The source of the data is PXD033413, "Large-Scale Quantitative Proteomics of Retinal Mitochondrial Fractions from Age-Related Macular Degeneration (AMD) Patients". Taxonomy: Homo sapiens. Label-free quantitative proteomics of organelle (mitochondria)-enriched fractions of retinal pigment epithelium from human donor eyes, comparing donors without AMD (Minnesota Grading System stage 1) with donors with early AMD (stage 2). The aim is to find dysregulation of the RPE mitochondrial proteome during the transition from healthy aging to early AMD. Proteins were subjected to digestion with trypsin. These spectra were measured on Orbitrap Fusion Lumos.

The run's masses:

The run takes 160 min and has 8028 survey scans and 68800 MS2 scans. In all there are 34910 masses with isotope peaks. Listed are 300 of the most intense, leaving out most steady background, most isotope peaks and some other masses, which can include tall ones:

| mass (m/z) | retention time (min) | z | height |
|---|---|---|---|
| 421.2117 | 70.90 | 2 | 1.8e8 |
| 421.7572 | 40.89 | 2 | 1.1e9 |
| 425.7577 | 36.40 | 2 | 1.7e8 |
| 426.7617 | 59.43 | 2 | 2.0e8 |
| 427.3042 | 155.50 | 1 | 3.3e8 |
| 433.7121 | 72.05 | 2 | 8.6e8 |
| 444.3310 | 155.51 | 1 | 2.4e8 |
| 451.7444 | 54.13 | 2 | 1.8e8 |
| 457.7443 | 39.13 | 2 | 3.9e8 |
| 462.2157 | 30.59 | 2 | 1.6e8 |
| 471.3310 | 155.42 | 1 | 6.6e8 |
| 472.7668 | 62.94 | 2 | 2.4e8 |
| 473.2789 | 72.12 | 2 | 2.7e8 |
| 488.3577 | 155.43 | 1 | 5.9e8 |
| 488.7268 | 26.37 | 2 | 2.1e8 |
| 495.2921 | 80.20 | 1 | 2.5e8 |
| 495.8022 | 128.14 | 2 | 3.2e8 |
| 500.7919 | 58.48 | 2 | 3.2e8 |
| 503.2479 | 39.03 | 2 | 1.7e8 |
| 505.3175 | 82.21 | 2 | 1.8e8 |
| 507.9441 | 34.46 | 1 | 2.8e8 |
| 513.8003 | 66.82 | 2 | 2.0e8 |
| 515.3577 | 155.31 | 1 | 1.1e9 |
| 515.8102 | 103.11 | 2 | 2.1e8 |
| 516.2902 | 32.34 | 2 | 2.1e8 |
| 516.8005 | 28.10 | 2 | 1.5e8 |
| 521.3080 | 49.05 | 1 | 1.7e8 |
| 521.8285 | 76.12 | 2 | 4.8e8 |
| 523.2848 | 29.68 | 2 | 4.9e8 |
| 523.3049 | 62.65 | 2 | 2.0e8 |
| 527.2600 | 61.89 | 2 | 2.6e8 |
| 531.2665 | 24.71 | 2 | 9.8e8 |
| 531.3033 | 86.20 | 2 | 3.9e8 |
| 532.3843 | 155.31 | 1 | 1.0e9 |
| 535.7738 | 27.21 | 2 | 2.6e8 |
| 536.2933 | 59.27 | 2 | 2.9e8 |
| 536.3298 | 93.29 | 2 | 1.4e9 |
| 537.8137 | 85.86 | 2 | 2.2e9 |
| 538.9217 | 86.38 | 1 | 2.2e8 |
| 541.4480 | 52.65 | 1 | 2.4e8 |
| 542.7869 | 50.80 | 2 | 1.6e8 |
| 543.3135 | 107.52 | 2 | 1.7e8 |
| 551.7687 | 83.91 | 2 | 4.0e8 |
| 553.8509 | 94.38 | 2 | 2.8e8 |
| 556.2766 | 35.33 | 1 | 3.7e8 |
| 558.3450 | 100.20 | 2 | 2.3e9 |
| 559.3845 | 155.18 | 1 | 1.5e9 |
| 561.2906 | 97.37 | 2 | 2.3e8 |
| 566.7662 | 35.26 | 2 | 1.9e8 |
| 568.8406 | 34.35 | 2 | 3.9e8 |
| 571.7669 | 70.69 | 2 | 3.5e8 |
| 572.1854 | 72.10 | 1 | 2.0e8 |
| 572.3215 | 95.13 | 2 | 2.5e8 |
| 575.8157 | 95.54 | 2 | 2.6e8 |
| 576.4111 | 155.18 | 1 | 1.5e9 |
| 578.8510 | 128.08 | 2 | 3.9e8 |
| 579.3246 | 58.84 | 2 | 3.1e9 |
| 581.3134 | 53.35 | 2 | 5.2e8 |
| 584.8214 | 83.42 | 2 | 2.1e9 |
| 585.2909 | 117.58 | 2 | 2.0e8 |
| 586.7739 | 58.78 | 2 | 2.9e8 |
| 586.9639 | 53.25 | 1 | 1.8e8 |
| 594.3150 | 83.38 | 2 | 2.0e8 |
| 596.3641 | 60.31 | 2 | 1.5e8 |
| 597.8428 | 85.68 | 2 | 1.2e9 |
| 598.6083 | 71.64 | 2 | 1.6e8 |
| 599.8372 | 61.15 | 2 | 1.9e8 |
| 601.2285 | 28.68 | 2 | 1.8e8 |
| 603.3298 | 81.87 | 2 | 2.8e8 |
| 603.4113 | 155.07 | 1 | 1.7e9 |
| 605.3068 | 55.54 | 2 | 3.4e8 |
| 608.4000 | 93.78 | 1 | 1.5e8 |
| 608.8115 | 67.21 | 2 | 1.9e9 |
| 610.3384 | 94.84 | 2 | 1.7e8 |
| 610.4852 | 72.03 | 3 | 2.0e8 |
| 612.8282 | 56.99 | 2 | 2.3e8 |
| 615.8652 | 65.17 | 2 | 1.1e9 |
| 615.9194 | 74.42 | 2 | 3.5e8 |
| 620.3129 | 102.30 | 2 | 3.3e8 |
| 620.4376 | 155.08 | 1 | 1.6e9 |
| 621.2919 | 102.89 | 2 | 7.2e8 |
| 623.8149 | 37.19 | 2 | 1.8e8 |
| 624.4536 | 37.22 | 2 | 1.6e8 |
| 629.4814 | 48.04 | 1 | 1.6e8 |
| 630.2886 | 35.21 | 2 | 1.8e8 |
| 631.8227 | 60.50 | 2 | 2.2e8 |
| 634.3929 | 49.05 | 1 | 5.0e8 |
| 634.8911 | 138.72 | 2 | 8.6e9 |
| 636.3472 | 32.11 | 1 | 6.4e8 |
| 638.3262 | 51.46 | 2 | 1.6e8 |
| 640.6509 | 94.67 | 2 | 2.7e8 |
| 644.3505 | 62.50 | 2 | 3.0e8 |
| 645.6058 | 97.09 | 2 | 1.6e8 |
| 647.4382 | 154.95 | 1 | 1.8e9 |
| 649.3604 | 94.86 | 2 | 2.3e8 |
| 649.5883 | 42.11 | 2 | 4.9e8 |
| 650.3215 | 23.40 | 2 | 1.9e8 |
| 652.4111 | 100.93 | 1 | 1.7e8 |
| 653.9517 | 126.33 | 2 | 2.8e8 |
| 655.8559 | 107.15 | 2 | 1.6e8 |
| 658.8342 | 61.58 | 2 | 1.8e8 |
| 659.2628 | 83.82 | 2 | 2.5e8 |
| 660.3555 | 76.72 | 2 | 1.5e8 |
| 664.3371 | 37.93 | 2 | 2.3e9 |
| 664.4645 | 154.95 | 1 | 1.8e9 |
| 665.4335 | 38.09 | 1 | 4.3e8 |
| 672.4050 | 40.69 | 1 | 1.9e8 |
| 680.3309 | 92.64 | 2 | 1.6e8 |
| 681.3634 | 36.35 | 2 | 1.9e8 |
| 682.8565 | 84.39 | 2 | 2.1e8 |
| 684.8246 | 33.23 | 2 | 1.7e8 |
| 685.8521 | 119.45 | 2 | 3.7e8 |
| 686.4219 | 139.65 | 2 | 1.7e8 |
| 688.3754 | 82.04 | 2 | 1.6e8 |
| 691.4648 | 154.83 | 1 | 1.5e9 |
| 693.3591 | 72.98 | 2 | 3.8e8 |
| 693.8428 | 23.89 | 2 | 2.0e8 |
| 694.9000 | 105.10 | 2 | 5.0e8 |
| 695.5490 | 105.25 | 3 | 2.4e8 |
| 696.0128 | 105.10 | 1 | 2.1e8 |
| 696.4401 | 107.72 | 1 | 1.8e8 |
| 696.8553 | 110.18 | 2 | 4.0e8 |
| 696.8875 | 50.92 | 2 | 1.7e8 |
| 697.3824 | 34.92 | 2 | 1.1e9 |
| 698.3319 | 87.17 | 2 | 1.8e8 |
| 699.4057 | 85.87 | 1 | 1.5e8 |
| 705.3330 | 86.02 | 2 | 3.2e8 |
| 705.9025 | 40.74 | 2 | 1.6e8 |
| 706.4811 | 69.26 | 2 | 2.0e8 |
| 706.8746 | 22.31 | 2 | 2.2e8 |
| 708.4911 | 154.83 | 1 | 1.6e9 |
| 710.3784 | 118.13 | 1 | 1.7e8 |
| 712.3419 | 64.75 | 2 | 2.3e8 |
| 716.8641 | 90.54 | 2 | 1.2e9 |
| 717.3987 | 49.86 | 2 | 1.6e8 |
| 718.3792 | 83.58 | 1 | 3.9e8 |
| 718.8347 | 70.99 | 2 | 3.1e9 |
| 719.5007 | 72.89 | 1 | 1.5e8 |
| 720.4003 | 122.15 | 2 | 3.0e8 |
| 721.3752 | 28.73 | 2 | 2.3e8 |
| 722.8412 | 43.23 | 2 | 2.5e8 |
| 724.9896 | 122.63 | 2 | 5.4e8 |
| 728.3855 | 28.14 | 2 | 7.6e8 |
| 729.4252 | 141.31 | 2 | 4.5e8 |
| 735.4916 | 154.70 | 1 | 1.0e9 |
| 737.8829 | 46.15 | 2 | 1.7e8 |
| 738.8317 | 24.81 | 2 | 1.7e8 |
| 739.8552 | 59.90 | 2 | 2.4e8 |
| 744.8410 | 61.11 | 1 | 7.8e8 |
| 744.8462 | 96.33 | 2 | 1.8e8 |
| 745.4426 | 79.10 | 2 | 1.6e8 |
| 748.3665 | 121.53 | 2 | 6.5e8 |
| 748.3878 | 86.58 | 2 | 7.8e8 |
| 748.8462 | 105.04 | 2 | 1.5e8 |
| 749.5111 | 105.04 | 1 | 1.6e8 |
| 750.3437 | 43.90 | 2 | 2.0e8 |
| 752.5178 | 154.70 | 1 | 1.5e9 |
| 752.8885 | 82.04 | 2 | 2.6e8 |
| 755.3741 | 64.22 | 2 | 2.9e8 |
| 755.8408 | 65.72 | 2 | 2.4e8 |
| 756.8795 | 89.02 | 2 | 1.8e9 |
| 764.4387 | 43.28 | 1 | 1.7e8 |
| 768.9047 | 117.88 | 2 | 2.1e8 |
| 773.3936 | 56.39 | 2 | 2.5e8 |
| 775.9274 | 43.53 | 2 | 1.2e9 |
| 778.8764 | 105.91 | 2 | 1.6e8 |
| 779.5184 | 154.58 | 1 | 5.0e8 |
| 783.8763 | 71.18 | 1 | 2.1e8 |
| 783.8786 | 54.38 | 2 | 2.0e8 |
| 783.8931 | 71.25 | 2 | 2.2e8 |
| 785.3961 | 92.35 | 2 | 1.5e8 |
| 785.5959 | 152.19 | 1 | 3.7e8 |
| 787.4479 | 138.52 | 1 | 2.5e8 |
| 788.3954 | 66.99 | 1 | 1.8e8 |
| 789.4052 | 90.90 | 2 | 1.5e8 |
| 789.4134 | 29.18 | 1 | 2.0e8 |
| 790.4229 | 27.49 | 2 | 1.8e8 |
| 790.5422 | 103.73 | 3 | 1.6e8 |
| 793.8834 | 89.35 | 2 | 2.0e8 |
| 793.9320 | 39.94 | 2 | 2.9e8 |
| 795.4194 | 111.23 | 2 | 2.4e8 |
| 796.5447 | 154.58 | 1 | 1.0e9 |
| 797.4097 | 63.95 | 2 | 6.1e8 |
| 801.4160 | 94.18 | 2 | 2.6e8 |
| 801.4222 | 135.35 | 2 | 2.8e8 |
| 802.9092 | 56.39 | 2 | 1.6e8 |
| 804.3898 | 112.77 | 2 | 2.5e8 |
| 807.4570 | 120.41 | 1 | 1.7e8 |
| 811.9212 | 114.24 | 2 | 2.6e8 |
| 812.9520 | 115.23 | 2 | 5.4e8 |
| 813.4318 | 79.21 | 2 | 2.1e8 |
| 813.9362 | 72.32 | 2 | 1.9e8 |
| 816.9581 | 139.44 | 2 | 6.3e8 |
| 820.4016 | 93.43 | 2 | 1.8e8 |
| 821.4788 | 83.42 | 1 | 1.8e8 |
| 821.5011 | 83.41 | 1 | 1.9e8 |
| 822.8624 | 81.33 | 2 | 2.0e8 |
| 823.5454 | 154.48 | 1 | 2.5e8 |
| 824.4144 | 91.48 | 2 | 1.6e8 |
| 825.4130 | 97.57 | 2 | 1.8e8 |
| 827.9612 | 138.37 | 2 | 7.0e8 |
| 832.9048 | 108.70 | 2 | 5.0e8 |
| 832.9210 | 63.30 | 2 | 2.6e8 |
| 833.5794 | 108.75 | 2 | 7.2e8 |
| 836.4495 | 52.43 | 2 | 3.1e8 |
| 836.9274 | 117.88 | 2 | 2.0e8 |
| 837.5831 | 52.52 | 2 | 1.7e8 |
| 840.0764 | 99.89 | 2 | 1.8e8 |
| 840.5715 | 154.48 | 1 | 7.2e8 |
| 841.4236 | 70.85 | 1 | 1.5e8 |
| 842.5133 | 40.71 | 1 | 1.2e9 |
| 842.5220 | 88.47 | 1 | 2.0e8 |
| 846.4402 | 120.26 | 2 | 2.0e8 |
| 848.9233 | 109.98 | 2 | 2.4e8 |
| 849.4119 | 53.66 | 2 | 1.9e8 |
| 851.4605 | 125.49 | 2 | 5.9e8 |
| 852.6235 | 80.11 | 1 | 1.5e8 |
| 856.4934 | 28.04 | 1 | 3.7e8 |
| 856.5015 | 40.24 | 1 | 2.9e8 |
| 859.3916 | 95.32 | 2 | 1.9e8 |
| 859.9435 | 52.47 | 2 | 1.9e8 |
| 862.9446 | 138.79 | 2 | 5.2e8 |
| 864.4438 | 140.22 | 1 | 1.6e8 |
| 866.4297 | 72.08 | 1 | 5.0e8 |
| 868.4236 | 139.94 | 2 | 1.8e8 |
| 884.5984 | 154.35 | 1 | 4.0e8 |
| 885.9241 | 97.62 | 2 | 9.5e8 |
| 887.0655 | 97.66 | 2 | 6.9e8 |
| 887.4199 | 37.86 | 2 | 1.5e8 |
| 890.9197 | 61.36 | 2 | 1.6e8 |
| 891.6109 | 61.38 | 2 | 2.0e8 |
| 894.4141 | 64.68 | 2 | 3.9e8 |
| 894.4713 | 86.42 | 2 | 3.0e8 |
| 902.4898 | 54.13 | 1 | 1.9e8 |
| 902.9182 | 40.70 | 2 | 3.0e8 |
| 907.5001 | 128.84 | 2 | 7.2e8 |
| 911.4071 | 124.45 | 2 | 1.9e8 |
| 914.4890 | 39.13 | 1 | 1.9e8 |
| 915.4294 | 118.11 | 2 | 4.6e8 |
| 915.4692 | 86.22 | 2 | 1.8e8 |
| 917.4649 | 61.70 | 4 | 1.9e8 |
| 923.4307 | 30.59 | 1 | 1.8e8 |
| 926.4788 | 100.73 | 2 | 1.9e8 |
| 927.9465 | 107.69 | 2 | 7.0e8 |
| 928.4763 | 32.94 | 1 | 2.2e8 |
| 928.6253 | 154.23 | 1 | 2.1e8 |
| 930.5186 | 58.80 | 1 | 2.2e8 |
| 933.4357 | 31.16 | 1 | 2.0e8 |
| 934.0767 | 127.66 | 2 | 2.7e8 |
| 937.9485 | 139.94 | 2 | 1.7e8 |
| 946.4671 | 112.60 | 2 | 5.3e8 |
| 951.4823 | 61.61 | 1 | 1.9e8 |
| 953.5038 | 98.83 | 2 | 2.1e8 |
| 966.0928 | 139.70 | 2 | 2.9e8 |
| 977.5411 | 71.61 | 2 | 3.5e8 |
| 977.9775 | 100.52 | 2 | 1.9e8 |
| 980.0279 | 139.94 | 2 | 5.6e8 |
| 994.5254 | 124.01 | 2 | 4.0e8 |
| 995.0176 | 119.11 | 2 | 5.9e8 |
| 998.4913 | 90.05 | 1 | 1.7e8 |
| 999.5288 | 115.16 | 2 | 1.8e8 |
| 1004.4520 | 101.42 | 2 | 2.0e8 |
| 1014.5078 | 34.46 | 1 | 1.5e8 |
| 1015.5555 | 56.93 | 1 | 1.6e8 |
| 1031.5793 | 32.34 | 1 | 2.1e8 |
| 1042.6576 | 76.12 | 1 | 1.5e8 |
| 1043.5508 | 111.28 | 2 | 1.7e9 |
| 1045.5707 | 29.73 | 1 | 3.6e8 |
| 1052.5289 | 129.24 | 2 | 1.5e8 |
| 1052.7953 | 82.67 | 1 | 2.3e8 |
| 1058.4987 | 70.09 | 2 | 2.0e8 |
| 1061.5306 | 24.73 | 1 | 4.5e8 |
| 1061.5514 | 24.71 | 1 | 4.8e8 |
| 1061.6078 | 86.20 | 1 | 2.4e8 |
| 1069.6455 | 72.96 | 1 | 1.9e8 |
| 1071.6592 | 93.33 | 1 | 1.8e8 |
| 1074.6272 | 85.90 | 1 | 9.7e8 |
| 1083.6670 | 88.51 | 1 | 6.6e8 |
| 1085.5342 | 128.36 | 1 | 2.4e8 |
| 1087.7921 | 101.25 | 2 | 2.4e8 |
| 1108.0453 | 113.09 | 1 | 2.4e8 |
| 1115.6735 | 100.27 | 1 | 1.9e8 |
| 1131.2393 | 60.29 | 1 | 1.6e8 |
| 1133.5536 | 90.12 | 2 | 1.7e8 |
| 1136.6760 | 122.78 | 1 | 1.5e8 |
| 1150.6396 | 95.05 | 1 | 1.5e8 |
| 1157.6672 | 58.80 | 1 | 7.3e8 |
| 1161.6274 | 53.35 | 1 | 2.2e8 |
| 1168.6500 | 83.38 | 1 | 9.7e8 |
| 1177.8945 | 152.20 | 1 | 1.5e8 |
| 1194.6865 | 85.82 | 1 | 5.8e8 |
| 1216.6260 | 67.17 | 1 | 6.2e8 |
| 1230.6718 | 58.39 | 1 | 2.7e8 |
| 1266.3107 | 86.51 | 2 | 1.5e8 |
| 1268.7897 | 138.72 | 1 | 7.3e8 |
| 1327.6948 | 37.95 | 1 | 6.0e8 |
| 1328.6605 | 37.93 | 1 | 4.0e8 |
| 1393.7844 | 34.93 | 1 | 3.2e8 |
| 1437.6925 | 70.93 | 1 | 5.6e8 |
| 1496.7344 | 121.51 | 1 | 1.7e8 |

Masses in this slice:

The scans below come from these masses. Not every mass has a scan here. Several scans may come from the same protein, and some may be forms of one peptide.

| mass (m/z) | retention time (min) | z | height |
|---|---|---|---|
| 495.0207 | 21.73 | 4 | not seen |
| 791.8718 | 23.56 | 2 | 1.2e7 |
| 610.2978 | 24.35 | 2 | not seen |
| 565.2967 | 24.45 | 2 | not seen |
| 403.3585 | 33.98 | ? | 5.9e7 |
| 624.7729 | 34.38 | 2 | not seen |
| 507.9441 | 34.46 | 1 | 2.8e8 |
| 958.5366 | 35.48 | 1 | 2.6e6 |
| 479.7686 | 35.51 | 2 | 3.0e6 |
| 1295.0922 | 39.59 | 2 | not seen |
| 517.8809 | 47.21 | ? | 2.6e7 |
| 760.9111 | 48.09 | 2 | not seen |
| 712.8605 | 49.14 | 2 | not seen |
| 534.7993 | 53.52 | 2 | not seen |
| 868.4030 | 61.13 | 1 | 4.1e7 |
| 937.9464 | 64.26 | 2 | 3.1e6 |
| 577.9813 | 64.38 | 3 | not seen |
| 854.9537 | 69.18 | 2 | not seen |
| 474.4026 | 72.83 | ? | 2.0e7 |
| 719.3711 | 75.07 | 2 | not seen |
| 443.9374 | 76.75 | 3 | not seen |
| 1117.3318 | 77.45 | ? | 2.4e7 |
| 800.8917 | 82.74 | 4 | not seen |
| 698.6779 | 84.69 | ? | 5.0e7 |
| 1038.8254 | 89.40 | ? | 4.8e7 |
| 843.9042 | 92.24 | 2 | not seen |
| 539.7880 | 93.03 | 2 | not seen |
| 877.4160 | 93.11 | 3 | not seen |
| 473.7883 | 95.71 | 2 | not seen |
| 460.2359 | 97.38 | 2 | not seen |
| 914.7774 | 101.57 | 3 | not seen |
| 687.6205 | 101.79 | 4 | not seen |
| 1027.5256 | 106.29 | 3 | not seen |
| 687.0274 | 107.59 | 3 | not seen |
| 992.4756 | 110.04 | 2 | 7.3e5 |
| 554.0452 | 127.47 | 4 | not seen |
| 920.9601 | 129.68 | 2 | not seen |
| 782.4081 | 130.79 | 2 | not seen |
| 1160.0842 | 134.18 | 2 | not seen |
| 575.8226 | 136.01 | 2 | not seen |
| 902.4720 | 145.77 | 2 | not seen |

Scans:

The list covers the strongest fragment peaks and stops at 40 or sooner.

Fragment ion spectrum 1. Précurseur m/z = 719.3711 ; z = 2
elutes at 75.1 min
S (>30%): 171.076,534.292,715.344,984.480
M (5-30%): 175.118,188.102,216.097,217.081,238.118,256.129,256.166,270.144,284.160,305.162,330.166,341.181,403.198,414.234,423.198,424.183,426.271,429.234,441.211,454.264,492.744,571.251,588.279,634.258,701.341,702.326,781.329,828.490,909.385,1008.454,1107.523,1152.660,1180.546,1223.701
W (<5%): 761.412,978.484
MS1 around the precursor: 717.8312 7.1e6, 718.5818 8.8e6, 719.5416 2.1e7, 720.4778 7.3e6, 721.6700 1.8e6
Rank 1: GLP(+15.99)GLP(+15.99)GVPGM(+15.99)P(+15.99)GPK (very low); alternatively GLP(+15.99)GLP(+15.99)GVP(+15.99)GMP(+15.99)GPK (very low)
The peaks do not settle the modification site.
Peak assignments, taking the likeliest candidate:
y4: 414.23
y7: 715.34
y10: 984.48
y10 2+: 492.74
b3: 284.16
b4: 341.18
b5: 454.26
a3: 256.17
a5: 426.27
int P(+15.99)GV: 270.14
int P(+15.99)GVPGM(+15.99): 571.25

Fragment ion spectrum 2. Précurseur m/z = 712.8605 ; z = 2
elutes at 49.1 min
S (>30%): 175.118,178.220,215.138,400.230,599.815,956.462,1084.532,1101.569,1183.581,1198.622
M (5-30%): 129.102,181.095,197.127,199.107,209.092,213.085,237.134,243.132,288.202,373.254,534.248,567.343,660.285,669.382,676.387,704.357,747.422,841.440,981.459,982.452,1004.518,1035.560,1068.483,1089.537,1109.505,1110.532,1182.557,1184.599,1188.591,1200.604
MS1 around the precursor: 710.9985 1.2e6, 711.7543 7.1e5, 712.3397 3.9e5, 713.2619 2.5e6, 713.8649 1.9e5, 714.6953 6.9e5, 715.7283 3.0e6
Rank 1: EPPPGAEAYIPQR (very high)
Peak assignments:
y1: 175.12
y3: 400.23
y5: 676.39
y6: 747.42
y9: 1004.52
y10: 1101.57
y11: 1198.62
y11 2+: 599.82
y10-NH3: 1084.53
b2-H2O: 209.09
a2: 199.11
prec-NH3 2+: 704.36

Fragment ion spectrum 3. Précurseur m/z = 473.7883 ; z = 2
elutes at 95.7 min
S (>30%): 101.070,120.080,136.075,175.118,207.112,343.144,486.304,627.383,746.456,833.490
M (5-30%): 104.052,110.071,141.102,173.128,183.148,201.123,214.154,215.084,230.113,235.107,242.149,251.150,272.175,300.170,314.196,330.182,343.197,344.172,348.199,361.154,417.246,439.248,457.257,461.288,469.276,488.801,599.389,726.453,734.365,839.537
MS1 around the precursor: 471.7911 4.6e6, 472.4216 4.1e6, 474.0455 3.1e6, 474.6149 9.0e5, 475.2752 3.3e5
Rank 1: ISFLPLTR (very high)
Peak assignments:
y1: 175.12
y4: 486.30
y5: 599.39
y6: 746.46
y7: 833.49
y7 2+: 417.25
b2: 201.12
y4-NH3: 469.28
b3-H2O: 330.18
a2: 173.13
imm. F: 120.08

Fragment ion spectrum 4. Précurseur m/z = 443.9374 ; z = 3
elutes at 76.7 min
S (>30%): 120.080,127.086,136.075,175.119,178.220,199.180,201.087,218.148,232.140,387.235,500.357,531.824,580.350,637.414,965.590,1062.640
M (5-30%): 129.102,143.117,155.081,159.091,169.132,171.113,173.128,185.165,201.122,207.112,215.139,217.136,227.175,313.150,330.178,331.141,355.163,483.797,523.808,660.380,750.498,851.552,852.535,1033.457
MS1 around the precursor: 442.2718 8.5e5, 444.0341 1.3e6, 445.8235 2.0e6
Rank 1: LGPPNTLHLLVR (very high)
Peak assignments:
y1: 175.12
y4: 500.36
y5: 637.41
y6: 750.50
y7: 851.55
y8: 965.59
y9: 1062.64
y9 2+: 531.82
y10 2+: 580.35
y10 3+: 387.24
b2: 171.11
a2: 143.12
int PNT: 313.15

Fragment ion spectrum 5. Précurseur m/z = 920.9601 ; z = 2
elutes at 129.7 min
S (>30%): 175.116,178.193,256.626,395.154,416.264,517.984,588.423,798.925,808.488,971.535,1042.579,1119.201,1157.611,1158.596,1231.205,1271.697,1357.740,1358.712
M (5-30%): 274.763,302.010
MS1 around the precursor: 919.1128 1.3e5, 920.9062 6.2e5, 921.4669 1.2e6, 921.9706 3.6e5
Rank 1: EDPAASLDAYAHALLAGR (high)
Peak assignments:
y1: 175.12
y4: 416.26
y8: 808.49
y9: 971.54
y10: 1042.58
y11: 1157.61
y13: 1357.74
y16 2+: 798.93
b4-H2O: 395.15

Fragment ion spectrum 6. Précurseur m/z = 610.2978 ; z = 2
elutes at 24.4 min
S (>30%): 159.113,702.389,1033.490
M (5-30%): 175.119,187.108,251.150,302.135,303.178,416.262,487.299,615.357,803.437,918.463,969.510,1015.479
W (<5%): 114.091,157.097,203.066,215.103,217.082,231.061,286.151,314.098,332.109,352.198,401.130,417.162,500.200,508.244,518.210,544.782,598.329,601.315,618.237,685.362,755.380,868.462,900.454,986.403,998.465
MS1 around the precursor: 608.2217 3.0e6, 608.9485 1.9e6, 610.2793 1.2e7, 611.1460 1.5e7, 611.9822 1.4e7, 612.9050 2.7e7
Rank 1: SVDDTSQAIQR (very high)
Peak assignments:
y1: 175.12
y2: 303.18
y3: 416.26
y4: 487.30
y5: 615.36
y6: 702.39
y7: 803.44
y8: 918.46
y9: 1033.49
b2: 187.11
b3: 302.14
b4: 417.16
b5: 518.21
y2-NH3: 286.15
y5-NH3: 598.33
y6-NH3: 685.36
y8-H2O: 900.45
y9-H2O: 1015.48
y9-H2O 2+: 508.24
b5-H2O: 500.20
a2: 159.11
int DD-CO: 203.07
int VD: 215.10
int DT: 217.08
int DD: 231.06
int DDT-H2O: 314.10
int DDT: 332.11

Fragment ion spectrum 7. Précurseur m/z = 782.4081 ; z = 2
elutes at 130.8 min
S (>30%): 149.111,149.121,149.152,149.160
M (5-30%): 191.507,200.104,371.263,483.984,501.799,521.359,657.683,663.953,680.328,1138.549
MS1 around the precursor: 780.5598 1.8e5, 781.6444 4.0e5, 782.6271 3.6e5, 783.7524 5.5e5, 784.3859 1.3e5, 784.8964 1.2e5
Rank 1: QAIIDMVLATEMTK (low)
Peak assignments:
y6: 680.33
y10: 1138.55
b2: 200.10

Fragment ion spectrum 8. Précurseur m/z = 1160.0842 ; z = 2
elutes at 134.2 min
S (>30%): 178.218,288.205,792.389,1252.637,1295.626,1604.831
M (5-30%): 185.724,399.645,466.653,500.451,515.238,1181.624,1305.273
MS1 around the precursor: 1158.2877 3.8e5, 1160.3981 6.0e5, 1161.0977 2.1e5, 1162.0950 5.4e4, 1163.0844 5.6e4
Rank 1: VWEQATPLVFQEVPYEDIR (low)
Peak assignments:
y2: 288.21
y6: 792.39
y10: 1295.63
y13: 1604.83
y4-NH3: 515.24

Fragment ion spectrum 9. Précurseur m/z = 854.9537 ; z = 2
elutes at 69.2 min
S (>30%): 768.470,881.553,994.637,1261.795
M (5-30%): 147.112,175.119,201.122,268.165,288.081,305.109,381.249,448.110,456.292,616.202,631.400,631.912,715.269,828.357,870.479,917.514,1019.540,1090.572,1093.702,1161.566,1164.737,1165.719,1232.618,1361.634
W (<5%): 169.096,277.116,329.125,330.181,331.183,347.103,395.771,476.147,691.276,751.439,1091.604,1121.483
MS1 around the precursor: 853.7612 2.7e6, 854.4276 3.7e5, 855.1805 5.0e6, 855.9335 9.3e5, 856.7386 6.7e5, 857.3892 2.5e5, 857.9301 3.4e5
Rank 1: DGDC(+57.02)PAVLIPSKPLAR (very high)
Peak assignments:
y1: 175.12
y4: 456.29
y7: 768.47
y8: 881.55
y9: 994.64
y10: 1093.70
y11: 1164.74
y12: 1261.80
y12 2+: 631.40
b3: 288.08
b4: 448.11
b6: 616.20
b7: 715.27
b8: 828.36
y7-NH3: 751.44
int PA: 169.10
int PAV: 268.17
int C(+57.02)PA: 329.13
int PAVL: 381.25

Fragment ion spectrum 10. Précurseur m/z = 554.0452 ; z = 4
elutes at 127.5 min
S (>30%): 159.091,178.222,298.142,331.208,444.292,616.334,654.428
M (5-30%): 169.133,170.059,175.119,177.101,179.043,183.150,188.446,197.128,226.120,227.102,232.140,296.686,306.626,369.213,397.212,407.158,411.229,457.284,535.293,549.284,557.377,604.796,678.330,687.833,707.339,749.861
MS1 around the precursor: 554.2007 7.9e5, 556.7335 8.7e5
Rank 1: EEGFPIRPHYFWPLLVGR (high)
Peak assignments:
y1: 175.12
y2: 232.14
y3: 331.21
y4: 444.29
y5: 557.38
y6: 654.43
b10-H2O 2+: 604.80
b11-H2O 2+: 678.33
imm. W: 159.09

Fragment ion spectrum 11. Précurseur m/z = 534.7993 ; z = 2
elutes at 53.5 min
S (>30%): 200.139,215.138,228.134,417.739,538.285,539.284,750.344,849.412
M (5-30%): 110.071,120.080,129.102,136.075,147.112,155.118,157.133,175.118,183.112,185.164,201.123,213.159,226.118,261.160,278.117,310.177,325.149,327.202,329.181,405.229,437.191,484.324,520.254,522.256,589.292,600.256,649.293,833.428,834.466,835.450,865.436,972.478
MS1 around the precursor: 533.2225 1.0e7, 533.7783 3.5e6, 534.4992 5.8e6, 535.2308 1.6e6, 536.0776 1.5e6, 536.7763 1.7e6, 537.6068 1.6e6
Rank 1: unknown

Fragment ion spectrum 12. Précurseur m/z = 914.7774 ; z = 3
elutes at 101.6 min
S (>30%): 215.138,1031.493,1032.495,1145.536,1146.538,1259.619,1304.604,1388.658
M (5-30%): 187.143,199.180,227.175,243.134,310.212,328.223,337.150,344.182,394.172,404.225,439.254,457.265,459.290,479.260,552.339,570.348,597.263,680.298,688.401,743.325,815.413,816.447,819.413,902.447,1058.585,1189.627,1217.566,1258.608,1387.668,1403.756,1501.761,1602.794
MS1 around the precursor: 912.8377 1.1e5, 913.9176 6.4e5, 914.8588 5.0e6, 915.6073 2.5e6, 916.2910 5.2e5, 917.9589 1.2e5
Rank 1: LEQEENPGNDNVTIMELQTQLAQK (high)
Peak assignments:
y4: 459.29
y6: 688.40
y7: 816.45
y9: 1058.59
y10: 1189.63
y12: 1403.76
b2: 243.13
b6: 743.33
a2: 215.14
Likely also present: LITIEINPDC(+57.02)AAITQR/2 at m/z 914.48, with b2 227.18, b3 328.22, y3 404.23, b5 570.35, y7 819.41, y9 1031.49, y10 1145.54, y12 1387.67

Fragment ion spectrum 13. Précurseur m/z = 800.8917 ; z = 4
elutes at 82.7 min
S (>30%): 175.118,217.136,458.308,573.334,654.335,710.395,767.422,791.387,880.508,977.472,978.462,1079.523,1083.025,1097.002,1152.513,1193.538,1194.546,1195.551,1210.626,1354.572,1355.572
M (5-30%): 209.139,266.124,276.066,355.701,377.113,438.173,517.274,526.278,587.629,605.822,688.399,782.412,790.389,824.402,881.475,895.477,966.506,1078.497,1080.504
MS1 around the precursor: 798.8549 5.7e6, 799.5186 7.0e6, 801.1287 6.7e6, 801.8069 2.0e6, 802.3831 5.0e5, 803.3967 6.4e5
Rank 1: LFGHAQLIQSDDDIGDHQPFANAHDVLAR (very high)
Peak assignments:
y1: 175.12
y4: 458.31
y5: 573.33
y6: 710.40
y6 2+: 355.70
y8: 895.48
y9: 966.51
y15 2+: 824.40
y16 3+: 587.63
y20 2+: 1097.00
b5: 526.28
b6: 654.34
b7: 767.42
b8: 880.51
b11: 1210.63
b11 2+: 605.82
y21-NH3 2+: 1152.51
int HQ: 266.12
int GDHQ: 438.17

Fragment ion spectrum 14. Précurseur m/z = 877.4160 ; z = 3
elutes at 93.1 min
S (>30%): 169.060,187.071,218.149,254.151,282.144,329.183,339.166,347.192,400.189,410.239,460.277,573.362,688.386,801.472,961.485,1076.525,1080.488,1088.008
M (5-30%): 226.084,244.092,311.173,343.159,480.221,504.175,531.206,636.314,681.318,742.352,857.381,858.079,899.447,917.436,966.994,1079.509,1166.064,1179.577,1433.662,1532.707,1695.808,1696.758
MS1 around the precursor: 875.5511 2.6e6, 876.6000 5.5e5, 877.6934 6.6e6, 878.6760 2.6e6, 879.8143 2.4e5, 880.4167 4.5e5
Rank 1: EGLGVNEVHYVDNQDC(+57.02)IDLIEAK (very high)
Peak assignments:
y2: 218.15
y3: 347.19
y4: 460.28
y5: 573.36
y6: 688.39
y7: 801.47
y8: 961.49
y9: 1076.53
y12: 1433.66
y13: 1532.71
y14: 1695.81
y18 2+: 1088.01
y20 2+: 1166.06
b2: 187.07
y3-H2O: 329.18
y18-NH3 2+: 1079.51
b2-H2O: 169.06
b3-H2O: 282.14
b4-H2O: 339.17
b7-H2O: 681.32
b9-H2O: 917.44
b11-H2O: 1179.58
int NE-H2O: 226.08
int NE: 244.09
int VNE: 343.16
int NEVH: 480.22
int DC(+57.02)ID: 504.18

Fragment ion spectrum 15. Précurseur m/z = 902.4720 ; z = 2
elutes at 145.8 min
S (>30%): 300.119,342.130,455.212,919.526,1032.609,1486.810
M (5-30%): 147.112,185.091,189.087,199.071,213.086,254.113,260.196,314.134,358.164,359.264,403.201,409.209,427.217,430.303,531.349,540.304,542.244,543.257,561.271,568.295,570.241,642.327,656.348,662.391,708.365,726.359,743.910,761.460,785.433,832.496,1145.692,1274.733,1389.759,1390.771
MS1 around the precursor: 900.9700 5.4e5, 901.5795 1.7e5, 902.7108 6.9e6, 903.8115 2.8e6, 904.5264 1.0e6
Rank 1: DTTPDELLSAVMTAVLK (very high)
Peak assignments:
y1: 147.11
y2: 260.20
y3: 359.26
y4: 430.30
y5: 531.35
y6: 662.39
y7: 761.46
y8: 832.50
y9: 919.53
y10: 1032.61
y11: 1145.69
y12: 1274.73
y13: 1389.76
y14: 1486.81
y14 2+: 743.91
y15-H2O 2+: 785.43
b2-H2O: 199.07
b3-H2O: 300.12
a2: 189.09
int PD-CO: 185.09
int PD: 213.09
int TPD: 314.13
int PDE: 342.13
int AVMT: 403.20
int PDEL: 455.21
int PDELL: 568.30
y13 isotope: 1390.77

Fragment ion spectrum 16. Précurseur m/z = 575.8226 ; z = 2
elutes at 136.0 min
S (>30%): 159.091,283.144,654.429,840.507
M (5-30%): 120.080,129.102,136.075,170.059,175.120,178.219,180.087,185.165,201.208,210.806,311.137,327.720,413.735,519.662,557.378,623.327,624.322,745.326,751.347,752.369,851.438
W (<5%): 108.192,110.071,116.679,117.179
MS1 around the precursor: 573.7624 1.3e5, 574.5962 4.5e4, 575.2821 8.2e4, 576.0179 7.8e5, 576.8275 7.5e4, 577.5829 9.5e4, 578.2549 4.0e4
Compared with scan 10, this peptide measures about 1062.52 Da lighter. The peaks in common include that scan's y1, y5 and y6.
Rank 1: YFWPLLVGR (very high)
Peak assignments:
y1: 175.12
y5: 557.38
y6: 654.43
y6 2+: 327.72
y7: 840.51
b2: 311.14
a2: 283.14
imm. F: 120.08
imm. Y: 136.08
imm. W: 159.09

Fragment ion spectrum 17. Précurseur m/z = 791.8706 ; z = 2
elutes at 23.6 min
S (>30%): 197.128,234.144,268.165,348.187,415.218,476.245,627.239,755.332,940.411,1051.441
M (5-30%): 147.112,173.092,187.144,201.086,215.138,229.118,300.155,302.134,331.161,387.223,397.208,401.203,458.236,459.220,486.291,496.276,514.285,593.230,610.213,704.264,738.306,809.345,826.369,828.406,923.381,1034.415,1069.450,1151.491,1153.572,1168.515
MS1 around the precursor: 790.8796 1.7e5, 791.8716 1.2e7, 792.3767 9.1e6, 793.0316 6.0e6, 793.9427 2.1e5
Rank 1: LTAEVENAKC(+47.98)QNSK (high)
Peak assignments:
y1: 147.11
y2: 234.14
y3: 348.19
y4: 476.25
y5: 627.24
y6: 755.33
y7: 826.37
y8: 940.41
y9: 1069.45
y10: 1168.52
b2: 215.14
b4: 415.22
b5: 514.29
b8: 828.41
y3-NH3: 331.16
y4-H2O: 458.24
y4-NH3: 459.22
y5-NH3: 610.21
y6-NH3: 738.31
y7-NH3: 809.35
y8-NH3: 923.38
y9-H2O: 1051.44
y10-NH3: 1151.49
b2-H2O: 197.13
b3-H2O: 268.17
b4-H2O: 397.21
b5-H2O: 496.28
a2: 187.14
a4: 387.22
a5: 486.29
int TA: 173.09
int AE: 201.09
int EV: 229.12
int AEV: 300.16
int TAE: 302.13
int TAEV: 401.20

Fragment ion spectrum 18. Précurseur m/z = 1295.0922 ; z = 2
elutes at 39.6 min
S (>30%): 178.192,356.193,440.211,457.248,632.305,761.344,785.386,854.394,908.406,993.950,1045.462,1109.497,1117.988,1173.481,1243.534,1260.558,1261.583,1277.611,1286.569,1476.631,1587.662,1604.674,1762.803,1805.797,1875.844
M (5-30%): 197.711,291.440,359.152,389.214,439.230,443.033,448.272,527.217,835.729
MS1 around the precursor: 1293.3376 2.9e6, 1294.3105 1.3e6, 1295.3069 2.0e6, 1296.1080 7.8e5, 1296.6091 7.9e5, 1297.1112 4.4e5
Rank 1: NLQTEQASLQSENTHFENENQK (very high)
Peak assignments:
y3: 389.21
y5: 632.31
y6: 761.34
y7: 908.41
y8: 1045.46
y10: 1260.56
y12: 1476.63
y13: 1604.67
y16: 1875.84
b3: 356.19
b4: 457.25
b7: 785.39
y10-NH3: 1243.53
y13-NH3: 1587.66
y17-NH3 2+: 993.95
b4-H2O: 439.23
b4-NH3: 440.21
b8-H2O: 854.39
prec-NH3 2+: 1286.57

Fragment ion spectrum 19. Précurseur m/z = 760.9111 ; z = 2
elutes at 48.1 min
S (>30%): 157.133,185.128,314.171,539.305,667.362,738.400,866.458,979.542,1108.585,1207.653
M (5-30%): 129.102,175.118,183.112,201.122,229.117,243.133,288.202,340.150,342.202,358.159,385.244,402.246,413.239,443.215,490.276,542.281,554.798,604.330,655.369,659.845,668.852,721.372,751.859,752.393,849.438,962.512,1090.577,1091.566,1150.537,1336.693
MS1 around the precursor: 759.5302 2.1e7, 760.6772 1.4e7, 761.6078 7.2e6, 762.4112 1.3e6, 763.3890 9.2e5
Rank 1: ALEVELQAQHNLR (very high)
Peak assignments:
y1: 175.12
y2: 288.20
y3: 402.25
y4: 539.31
y5: 667.36
y6: 738.40
y7: 866.46
y8: 979.54
y8 2+: 490.28
y9: 1108.59
y9 2+: 554.80
y10: 1207.65
y10 2+: 604.33
y11: 1336.69
y11 2+: 668.85
b2: 185.13
b3: 314.17
b4: 413.24
b5: 542.28
b6: 655.37
y6-NH3: 721.37
y7-NH3: 849.44
y8-NH3: 962.51
y9-H2O: 1090.58
y9-NH3: 1091.57
y11-H2O 2+: 659.85
a2: 157.13
a4: 385.24
prec-NH3 2+: 752.39
int EV-CO: 201.12
int EV: 229.12
int LE: 243.13
int EVE-H2O: 340.15
int LEV: 342.20
int EVE: 358.16

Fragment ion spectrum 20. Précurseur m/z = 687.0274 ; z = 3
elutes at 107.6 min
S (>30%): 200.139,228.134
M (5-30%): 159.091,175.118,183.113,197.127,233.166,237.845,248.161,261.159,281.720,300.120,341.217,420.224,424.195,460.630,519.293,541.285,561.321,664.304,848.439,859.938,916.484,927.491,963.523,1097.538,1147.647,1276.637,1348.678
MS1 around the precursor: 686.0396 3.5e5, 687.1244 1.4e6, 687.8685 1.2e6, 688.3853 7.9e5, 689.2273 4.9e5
Rank 1: NLIEQLEQDKGMVIAETK (high)
Peak assignments:
y2: 248.16
y5: 561.32
y8: 848.44
y12: 1348.68
y15 2+: 859.94
y16 2+: 916.48
b2: 228.13
b3: 341.22
a2: 200.14

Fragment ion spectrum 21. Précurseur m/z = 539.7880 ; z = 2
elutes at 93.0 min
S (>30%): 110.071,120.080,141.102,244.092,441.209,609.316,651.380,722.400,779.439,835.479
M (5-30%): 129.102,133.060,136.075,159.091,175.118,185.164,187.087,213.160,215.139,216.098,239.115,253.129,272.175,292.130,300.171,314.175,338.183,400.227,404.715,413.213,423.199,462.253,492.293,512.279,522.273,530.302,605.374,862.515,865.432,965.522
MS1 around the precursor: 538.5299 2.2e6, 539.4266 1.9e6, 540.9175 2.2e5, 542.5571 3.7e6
Rank 1: DQIIFMVGR (very high)
Peak assignments:
y1: 175.12
y4: 462.25
y5: 609.32
y6: 722.40
y7: 835.48
b2: 244.09
a2: 216.10
imm. F: 120.08

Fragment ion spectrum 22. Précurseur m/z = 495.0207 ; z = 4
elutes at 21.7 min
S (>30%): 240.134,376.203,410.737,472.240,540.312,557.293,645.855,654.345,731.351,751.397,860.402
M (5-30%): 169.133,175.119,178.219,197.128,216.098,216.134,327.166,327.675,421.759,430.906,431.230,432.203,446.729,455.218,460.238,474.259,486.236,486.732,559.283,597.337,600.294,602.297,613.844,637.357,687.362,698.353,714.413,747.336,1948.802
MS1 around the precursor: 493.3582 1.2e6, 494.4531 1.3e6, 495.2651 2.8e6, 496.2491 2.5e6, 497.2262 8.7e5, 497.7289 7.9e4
Rank 1: KEVDSKPVSQKPPPPSEK (high)
Peak assignments:
y4: 460.24
y5: 557.29
y6: 654.35
y6 2+: 327.68
y7: 751.40
y7 2+: 376.20
y11 2+: 597.34
y12 2+: 645.86
y12 3+: 430.91
b4: 472.24
b6: 687.36
b11 2+: 613.84
b13 3+: 474.26
b2-H2O: 240.13
b4-NH3: 455.22
int PV-CO: 169.13
int PV: 197.13
int SQ: 216.10
int SK: 216.13
int PVSQK: 540.31

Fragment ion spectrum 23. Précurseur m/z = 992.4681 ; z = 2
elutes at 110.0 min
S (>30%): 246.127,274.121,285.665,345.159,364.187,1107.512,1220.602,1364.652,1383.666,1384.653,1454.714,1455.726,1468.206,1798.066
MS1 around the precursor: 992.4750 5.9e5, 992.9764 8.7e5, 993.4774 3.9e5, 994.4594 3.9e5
Rank 1: C(+57.02)LANAAYLGGQEMMEVVK (high)
Peak assignments:
y10: 1107.51
y11: 1220.60
y12: 1383.67
y13: 1454.71
b2: 274.12
b3: 345.16
a2: 246.13
y13 isotope: 1455.73

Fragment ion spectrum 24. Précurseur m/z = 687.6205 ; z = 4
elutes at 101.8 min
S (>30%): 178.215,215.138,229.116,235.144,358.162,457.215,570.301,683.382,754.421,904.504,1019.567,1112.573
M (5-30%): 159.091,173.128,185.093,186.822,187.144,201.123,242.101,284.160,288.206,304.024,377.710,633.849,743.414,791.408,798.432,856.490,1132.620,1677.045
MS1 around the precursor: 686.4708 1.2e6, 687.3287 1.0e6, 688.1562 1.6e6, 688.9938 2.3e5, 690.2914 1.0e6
Rank 1: RGDQIIAVNGQSLEGVTHEEAVAILK (high)
Peak assignments:
y3 2+: 187.14
y12 2+: 633.85
y15 2+: 798.43
b4: 457.22
b4 2+: 229.12
b5: 570.30
b6: 683.38
b7: 754.42
b7 2+: 377.71

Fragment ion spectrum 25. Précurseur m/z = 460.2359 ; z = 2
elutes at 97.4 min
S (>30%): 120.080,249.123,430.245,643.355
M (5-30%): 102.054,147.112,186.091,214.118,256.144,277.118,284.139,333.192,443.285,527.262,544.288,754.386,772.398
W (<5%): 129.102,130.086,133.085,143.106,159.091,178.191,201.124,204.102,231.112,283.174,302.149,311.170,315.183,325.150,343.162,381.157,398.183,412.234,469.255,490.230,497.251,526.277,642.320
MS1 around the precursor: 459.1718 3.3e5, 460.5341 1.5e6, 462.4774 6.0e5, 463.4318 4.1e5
Rank 1: FEVNPWK (very high)
Peak assignments:
y1: 147.11
y2: 333.19
y3: 430.25
y4: 544.29
y5: 643.36
y6: 772.40
b2: 277.12
b4: 490.23
y1-H2O: 129.10
y1-NH3: 130.09
y2-H2O: 315.18
y3-H2O: 412.23
y4-H2O: 526.28
y4-NH3: 527.26
y6-H2O: 754.39
a2: 249.12
int VN: 214.12
int PW-CO: 256.14
int PW: 284.14
int VNP: 311.17
int EVN-H2O: 325.15
int EVN: 343.16
int NPW: 398.18
int VNPW: 497.25
imm. E: 102.05
imm. F: 120.08
imm. W: 159.09

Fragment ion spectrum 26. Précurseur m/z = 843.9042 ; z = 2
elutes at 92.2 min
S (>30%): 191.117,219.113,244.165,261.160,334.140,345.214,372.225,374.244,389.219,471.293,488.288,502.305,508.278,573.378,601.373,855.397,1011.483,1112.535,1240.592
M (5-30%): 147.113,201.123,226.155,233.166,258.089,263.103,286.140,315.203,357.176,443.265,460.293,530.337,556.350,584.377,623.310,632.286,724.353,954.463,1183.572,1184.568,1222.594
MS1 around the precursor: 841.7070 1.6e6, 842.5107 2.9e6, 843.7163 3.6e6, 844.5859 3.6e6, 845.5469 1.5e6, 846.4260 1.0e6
Rank 1: AFDLGATGVMTDYPTK (very high)
Peak assignments:
y1: 147.11
y3: 345.21
y4: 508.28
y5: 623.31
y6: 724.35
y7: 855.40
y8: 954.46
y9: 1011.48
y10: 1112.54
y11: 1183.57
y12: 1240.59
b2: 219.11
b3: 334.14
a2: 191.12
int FD: 263.10
int DLG: 286.14
int DLGA: 357.18
y11 isotope: 1184.57

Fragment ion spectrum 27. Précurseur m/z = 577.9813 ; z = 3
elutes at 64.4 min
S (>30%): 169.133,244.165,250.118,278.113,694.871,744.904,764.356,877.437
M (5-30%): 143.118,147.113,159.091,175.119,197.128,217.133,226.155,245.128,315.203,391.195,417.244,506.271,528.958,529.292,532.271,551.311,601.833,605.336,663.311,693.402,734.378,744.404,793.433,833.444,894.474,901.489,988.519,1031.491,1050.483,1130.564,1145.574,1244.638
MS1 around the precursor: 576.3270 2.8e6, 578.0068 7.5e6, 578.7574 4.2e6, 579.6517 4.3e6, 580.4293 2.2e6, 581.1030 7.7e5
Rank 1: FPVWTISHAGHALAPK (very high)
Peak assignments:
y1: 147.11
y2: 244.17
y3: 315.20
y7: 693.40
y9: 901.49
y10: 988.52
y11 2+: 551.31
y12 2+: 601.83
y13 2+: 694.87
y15 3+: 528.96
b2: 245.13
b6: 744.40
y2-H2O: 226.16
a2: 217.13
imm. W: 159.09
y15 3+ isotope: 529.29

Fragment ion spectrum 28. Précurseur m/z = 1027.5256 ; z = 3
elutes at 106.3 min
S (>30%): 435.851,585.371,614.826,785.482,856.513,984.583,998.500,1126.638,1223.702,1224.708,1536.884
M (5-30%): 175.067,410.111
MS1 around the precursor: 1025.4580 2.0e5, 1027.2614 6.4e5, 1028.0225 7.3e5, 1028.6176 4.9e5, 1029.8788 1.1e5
Rank 1: EVYELHVQVTEMSPAGSPAAQATVPVTIR (high)
Peak assignments:
y5: 585.37
y7: 785.48
y8: 856.51
y9: 984.58
y11: 1126.64
y12: 1223.70
b8: 998.50
y12 isotope: 1224.71

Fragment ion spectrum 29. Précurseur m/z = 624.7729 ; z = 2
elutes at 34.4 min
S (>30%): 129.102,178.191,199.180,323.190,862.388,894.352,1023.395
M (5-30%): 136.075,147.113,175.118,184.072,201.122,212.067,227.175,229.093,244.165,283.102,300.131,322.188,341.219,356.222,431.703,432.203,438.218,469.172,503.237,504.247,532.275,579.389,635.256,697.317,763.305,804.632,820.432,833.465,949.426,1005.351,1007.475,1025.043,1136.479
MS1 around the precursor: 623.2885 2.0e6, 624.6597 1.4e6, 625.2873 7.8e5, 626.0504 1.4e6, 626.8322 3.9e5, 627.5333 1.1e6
Rank 1: NNASPFDAPC(+57.02)R (very high)
Peak assignments:
y1: 175.12
y3: 432.20
y4: 503.24
y7: 862.39
y7 2+: 431.70
y8: 949.43
b2: 229.09
b3: 300.13
b2-NH3: 212.07
b3-NH3: 283.10

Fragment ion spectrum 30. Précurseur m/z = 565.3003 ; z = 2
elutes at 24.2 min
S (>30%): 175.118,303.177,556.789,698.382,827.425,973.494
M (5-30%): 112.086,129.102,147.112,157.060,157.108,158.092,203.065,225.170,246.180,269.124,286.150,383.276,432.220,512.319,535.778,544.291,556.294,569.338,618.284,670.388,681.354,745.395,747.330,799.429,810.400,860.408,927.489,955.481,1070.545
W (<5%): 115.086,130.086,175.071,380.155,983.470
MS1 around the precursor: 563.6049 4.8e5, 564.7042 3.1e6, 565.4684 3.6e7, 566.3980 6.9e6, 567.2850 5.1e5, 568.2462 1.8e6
Rank 1: RLLEGEEQR (very high)
Peak assignments:
y1: 175.12
y2: 303.18
y3: 432.22
y5: 618.28
y6: 747.33
y7: 860.41
y8: 973.49
b3: 383.28
b4: 512.32
b5: 569.34
b6: 698.38
b7: 827.43
b8: 955.48
y1-H2O: 157.11
y1-NH3: 158.09
y2-NH3: 286.15
b6-NH3: 681.35
b7-NH3: 810.40
a6: 670.39
a7: 799.43
a8: 927.49
prec-H2O 2+: 556.29
prec-NH3 2+: 556.79
imm. R-NH3: 112.09

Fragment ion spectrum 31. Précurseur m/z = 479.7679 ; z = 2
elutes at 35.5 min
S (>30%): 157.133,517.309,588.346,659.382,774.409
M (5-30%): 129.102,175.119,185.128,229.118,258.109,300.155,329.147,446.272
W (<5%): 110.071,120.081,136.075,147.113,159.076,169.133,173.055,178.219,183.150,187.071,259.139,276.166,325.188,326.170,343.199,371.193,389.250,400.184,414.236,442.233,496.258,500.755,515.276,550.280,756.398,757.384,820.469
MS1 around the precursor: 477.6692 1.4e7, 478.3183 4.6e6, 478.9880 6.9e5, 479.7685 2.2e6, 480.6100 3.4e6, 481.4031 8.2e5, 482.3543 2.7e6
Rank 1: ALDAAAGITR (very high)
Peak assignments:
y1: 175.12
y2: 276.17
y3: 389.25
y4: 446.27
y5: 517.31
y6: 588.35
y7: 659.38
y8: 774.41
b2: 185.13
b3: 300.16
b4: 371.19
b5: 442.23
y2-NH3: 259.14
y8-H2O: 756.40
y8-NH3: 757.38
a2: 157.13
a4: 343.20
a5: 414.24
int DA-CO: 159.08
int DA: 187.07
int LD: 229.12
int DAA: 258.11
int DAAA: 329.15

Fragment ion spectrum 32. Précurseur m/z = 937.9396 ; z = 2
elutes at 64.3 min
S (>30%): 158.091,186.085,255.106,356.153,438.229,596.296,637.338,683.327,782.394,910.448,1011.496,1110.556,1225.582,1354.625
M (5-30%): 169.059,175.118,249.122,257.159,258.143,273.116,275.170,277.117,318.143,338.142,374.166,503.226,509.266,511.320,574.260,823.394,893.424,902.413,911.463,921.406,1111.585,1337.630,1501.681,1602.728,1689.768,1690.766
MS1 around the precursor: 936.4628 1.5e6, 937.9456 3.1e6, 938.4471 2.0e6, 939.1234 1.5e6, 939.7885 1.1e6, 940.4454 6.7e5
Rank 1: NASTFEDVTQVSSAYQK (very high)
Peak assignments:
y2: 275.17
y3: 438.23
y4: 509.27
y5: 596.30
y6: 683.33
y7: 782.39
y8: 910.45
y9: 1011.50
y10: 1110.56
y11: 1225.58
y12: 1354.63
y13: 1501.68
y14: 1602.73
y15: 1689.77
b2: 186.09
b3: 273.12
b4: 374.17
y2-H2O: 257.16
y2-NH3: 258.14
y8-NH3: 893.42
b2-NH3: 169.06
b3-H2O: 255.11
b4-H2O: 356.15
a2: 158.09
int TF: 249.12
int FE: 277.12
y15 isotope: 1690.77

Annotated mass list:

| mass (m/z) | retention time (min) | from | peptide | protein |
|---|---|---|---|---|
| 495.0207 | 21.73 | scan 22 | KEVDSKPVSQKPPPPSEK | BAG3 |
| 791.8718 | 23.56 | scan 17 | LTAEVENAKC(+47.98)QNSK | KRT83 (or a close relative), a contaminant |
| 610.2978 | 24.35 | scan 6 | SVDDTSQAIQR | COLEC12 |
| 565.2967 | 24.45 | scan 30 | RLLEGEEQR | KRT83 (or a close relative), a contaminant |
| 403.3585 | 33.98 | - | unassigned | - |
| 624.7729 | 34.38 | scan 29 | NNASPFDAPC(+57.02)R | TM9SF1 |
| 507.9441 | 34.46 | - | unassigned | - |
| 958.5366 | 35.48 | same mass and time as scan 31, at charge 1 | ALDAAAGITR | REEP6 |
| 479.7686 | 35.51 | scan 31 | ALDAAAGITR | REEP6 |
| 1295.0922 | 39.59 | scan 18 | NLQTEQASLQSENTHFENENQK | MIA2 |
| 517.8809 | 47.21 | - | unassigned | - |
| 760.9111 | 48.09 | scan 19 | ALEVELQAQHNLR | - |
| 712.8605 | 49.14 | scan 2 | EPPPGAEAYIPQR | ATP11A |
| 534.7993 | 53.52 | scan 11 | unassigned | - |
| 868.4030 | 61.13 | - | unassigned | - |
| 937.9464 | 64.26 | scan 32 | NASTFEDVTQVSSAYQK | CTTN |
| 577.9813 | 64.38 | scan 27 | FPVWTISHAGHALAPK | LDAH |
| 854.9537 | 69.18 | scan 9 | DGDC(+57.02)PAVLIPSKPLAR | SLC44A2 |
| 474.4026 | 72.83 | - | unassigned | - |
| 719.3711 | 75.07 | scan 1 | GLP(+15.99)GLP(+15.99)GVPGM(+15.99)P(+15.99)GPK (only a guess) | COLEC12, if the peptide is right |
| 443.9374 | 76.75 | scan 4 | LGPPNTLHLLVR | TRPM1 |
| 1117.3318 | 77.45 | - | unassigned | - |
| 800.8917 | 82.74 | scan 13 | LFGHAQLIQSDDDIGDHQPFANAHDVLAR | TMEM9B |
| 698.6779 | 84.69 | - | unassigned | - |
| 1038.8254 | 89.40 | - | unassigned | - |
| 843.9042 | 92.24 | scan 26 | AFDLGATGVMTDYPTK | GDPD1 |
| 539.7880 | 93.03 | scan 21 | DQIIFMVGR | ARAF (or a close relative) |
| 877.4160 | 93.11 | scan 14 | EGLGVNEVHYVDNQDC(+57.02)IDLIEAK | MYO6 |
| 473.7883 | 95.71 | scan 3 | ISFLPLTR | KSR1 |
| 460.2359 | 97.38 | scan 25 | FEVNPWK | APMAP |
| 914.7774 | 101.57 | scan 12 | LEQEENPGNDNVTIMELQTQLAQK | GOLGA4 |
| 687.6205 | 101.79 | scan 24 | RGDQIIAVNGQSLEGVTHEEAVAILK | MPDZ |
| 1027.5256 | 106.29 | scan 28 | EVYELHVQVTEMSPAGSPAAQATVPVTIR | CDHR1 |
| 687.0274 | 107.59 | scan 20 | NLIEQLEQDKGMVIAETK | GOLGA4 |
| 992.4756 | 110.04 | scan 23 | C(+57.02)LANAAYLGGQEMMEVVK | LDAH |
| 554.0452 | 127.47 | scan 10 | EEGFPIRPHYFWPLLVGR | LRPPRC |
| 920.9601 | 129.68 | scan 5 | EDPAASLDAYAHALLAGR | CPT1C |
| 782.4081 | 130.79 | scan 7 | QAIIDMVLATEMTK (uncertain) | PDE8B, if the peptide is right |
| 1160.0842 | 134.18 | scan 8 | VWEQATPLVFQEVPYEDIR (uncertain) | MMP15, if the peptide is right |
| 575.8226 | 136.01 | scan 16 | YFWPLLVGR | LRPPRC |
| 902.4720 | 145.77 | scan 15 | DTTPDELLSAVMTAVLK | ACAA1 |

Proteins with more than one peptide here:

- Scans 10 and 16: 2 peptides of Leucine-rich PPR motif-containing protein, mitochondrial (LRPPRC, P42704). These scans cover residues 432-449 of its 1394 residues.
- Scans 12 and 20: 2 peptides of Golgin subfamily A member 4 (GOLGA4, Q13439). These scans cover residues 353-370 and 2092-2115 of its 2230 residues.
- Scans 17 and 30: 2 peptides of Keratin, type II cuticular Hb3 (KRT83, P78385), a common contaminant. These scans cover residues 337-350 and 413-421 of its 493 residues. Each could also come from a close relative.
- Scans 23 and 27: 2 peptides of Lipid droplet-associated hydrolase (LDAH, Q9H6V9). These scans cover residues 75-90 and 233-250 of its 325 residues.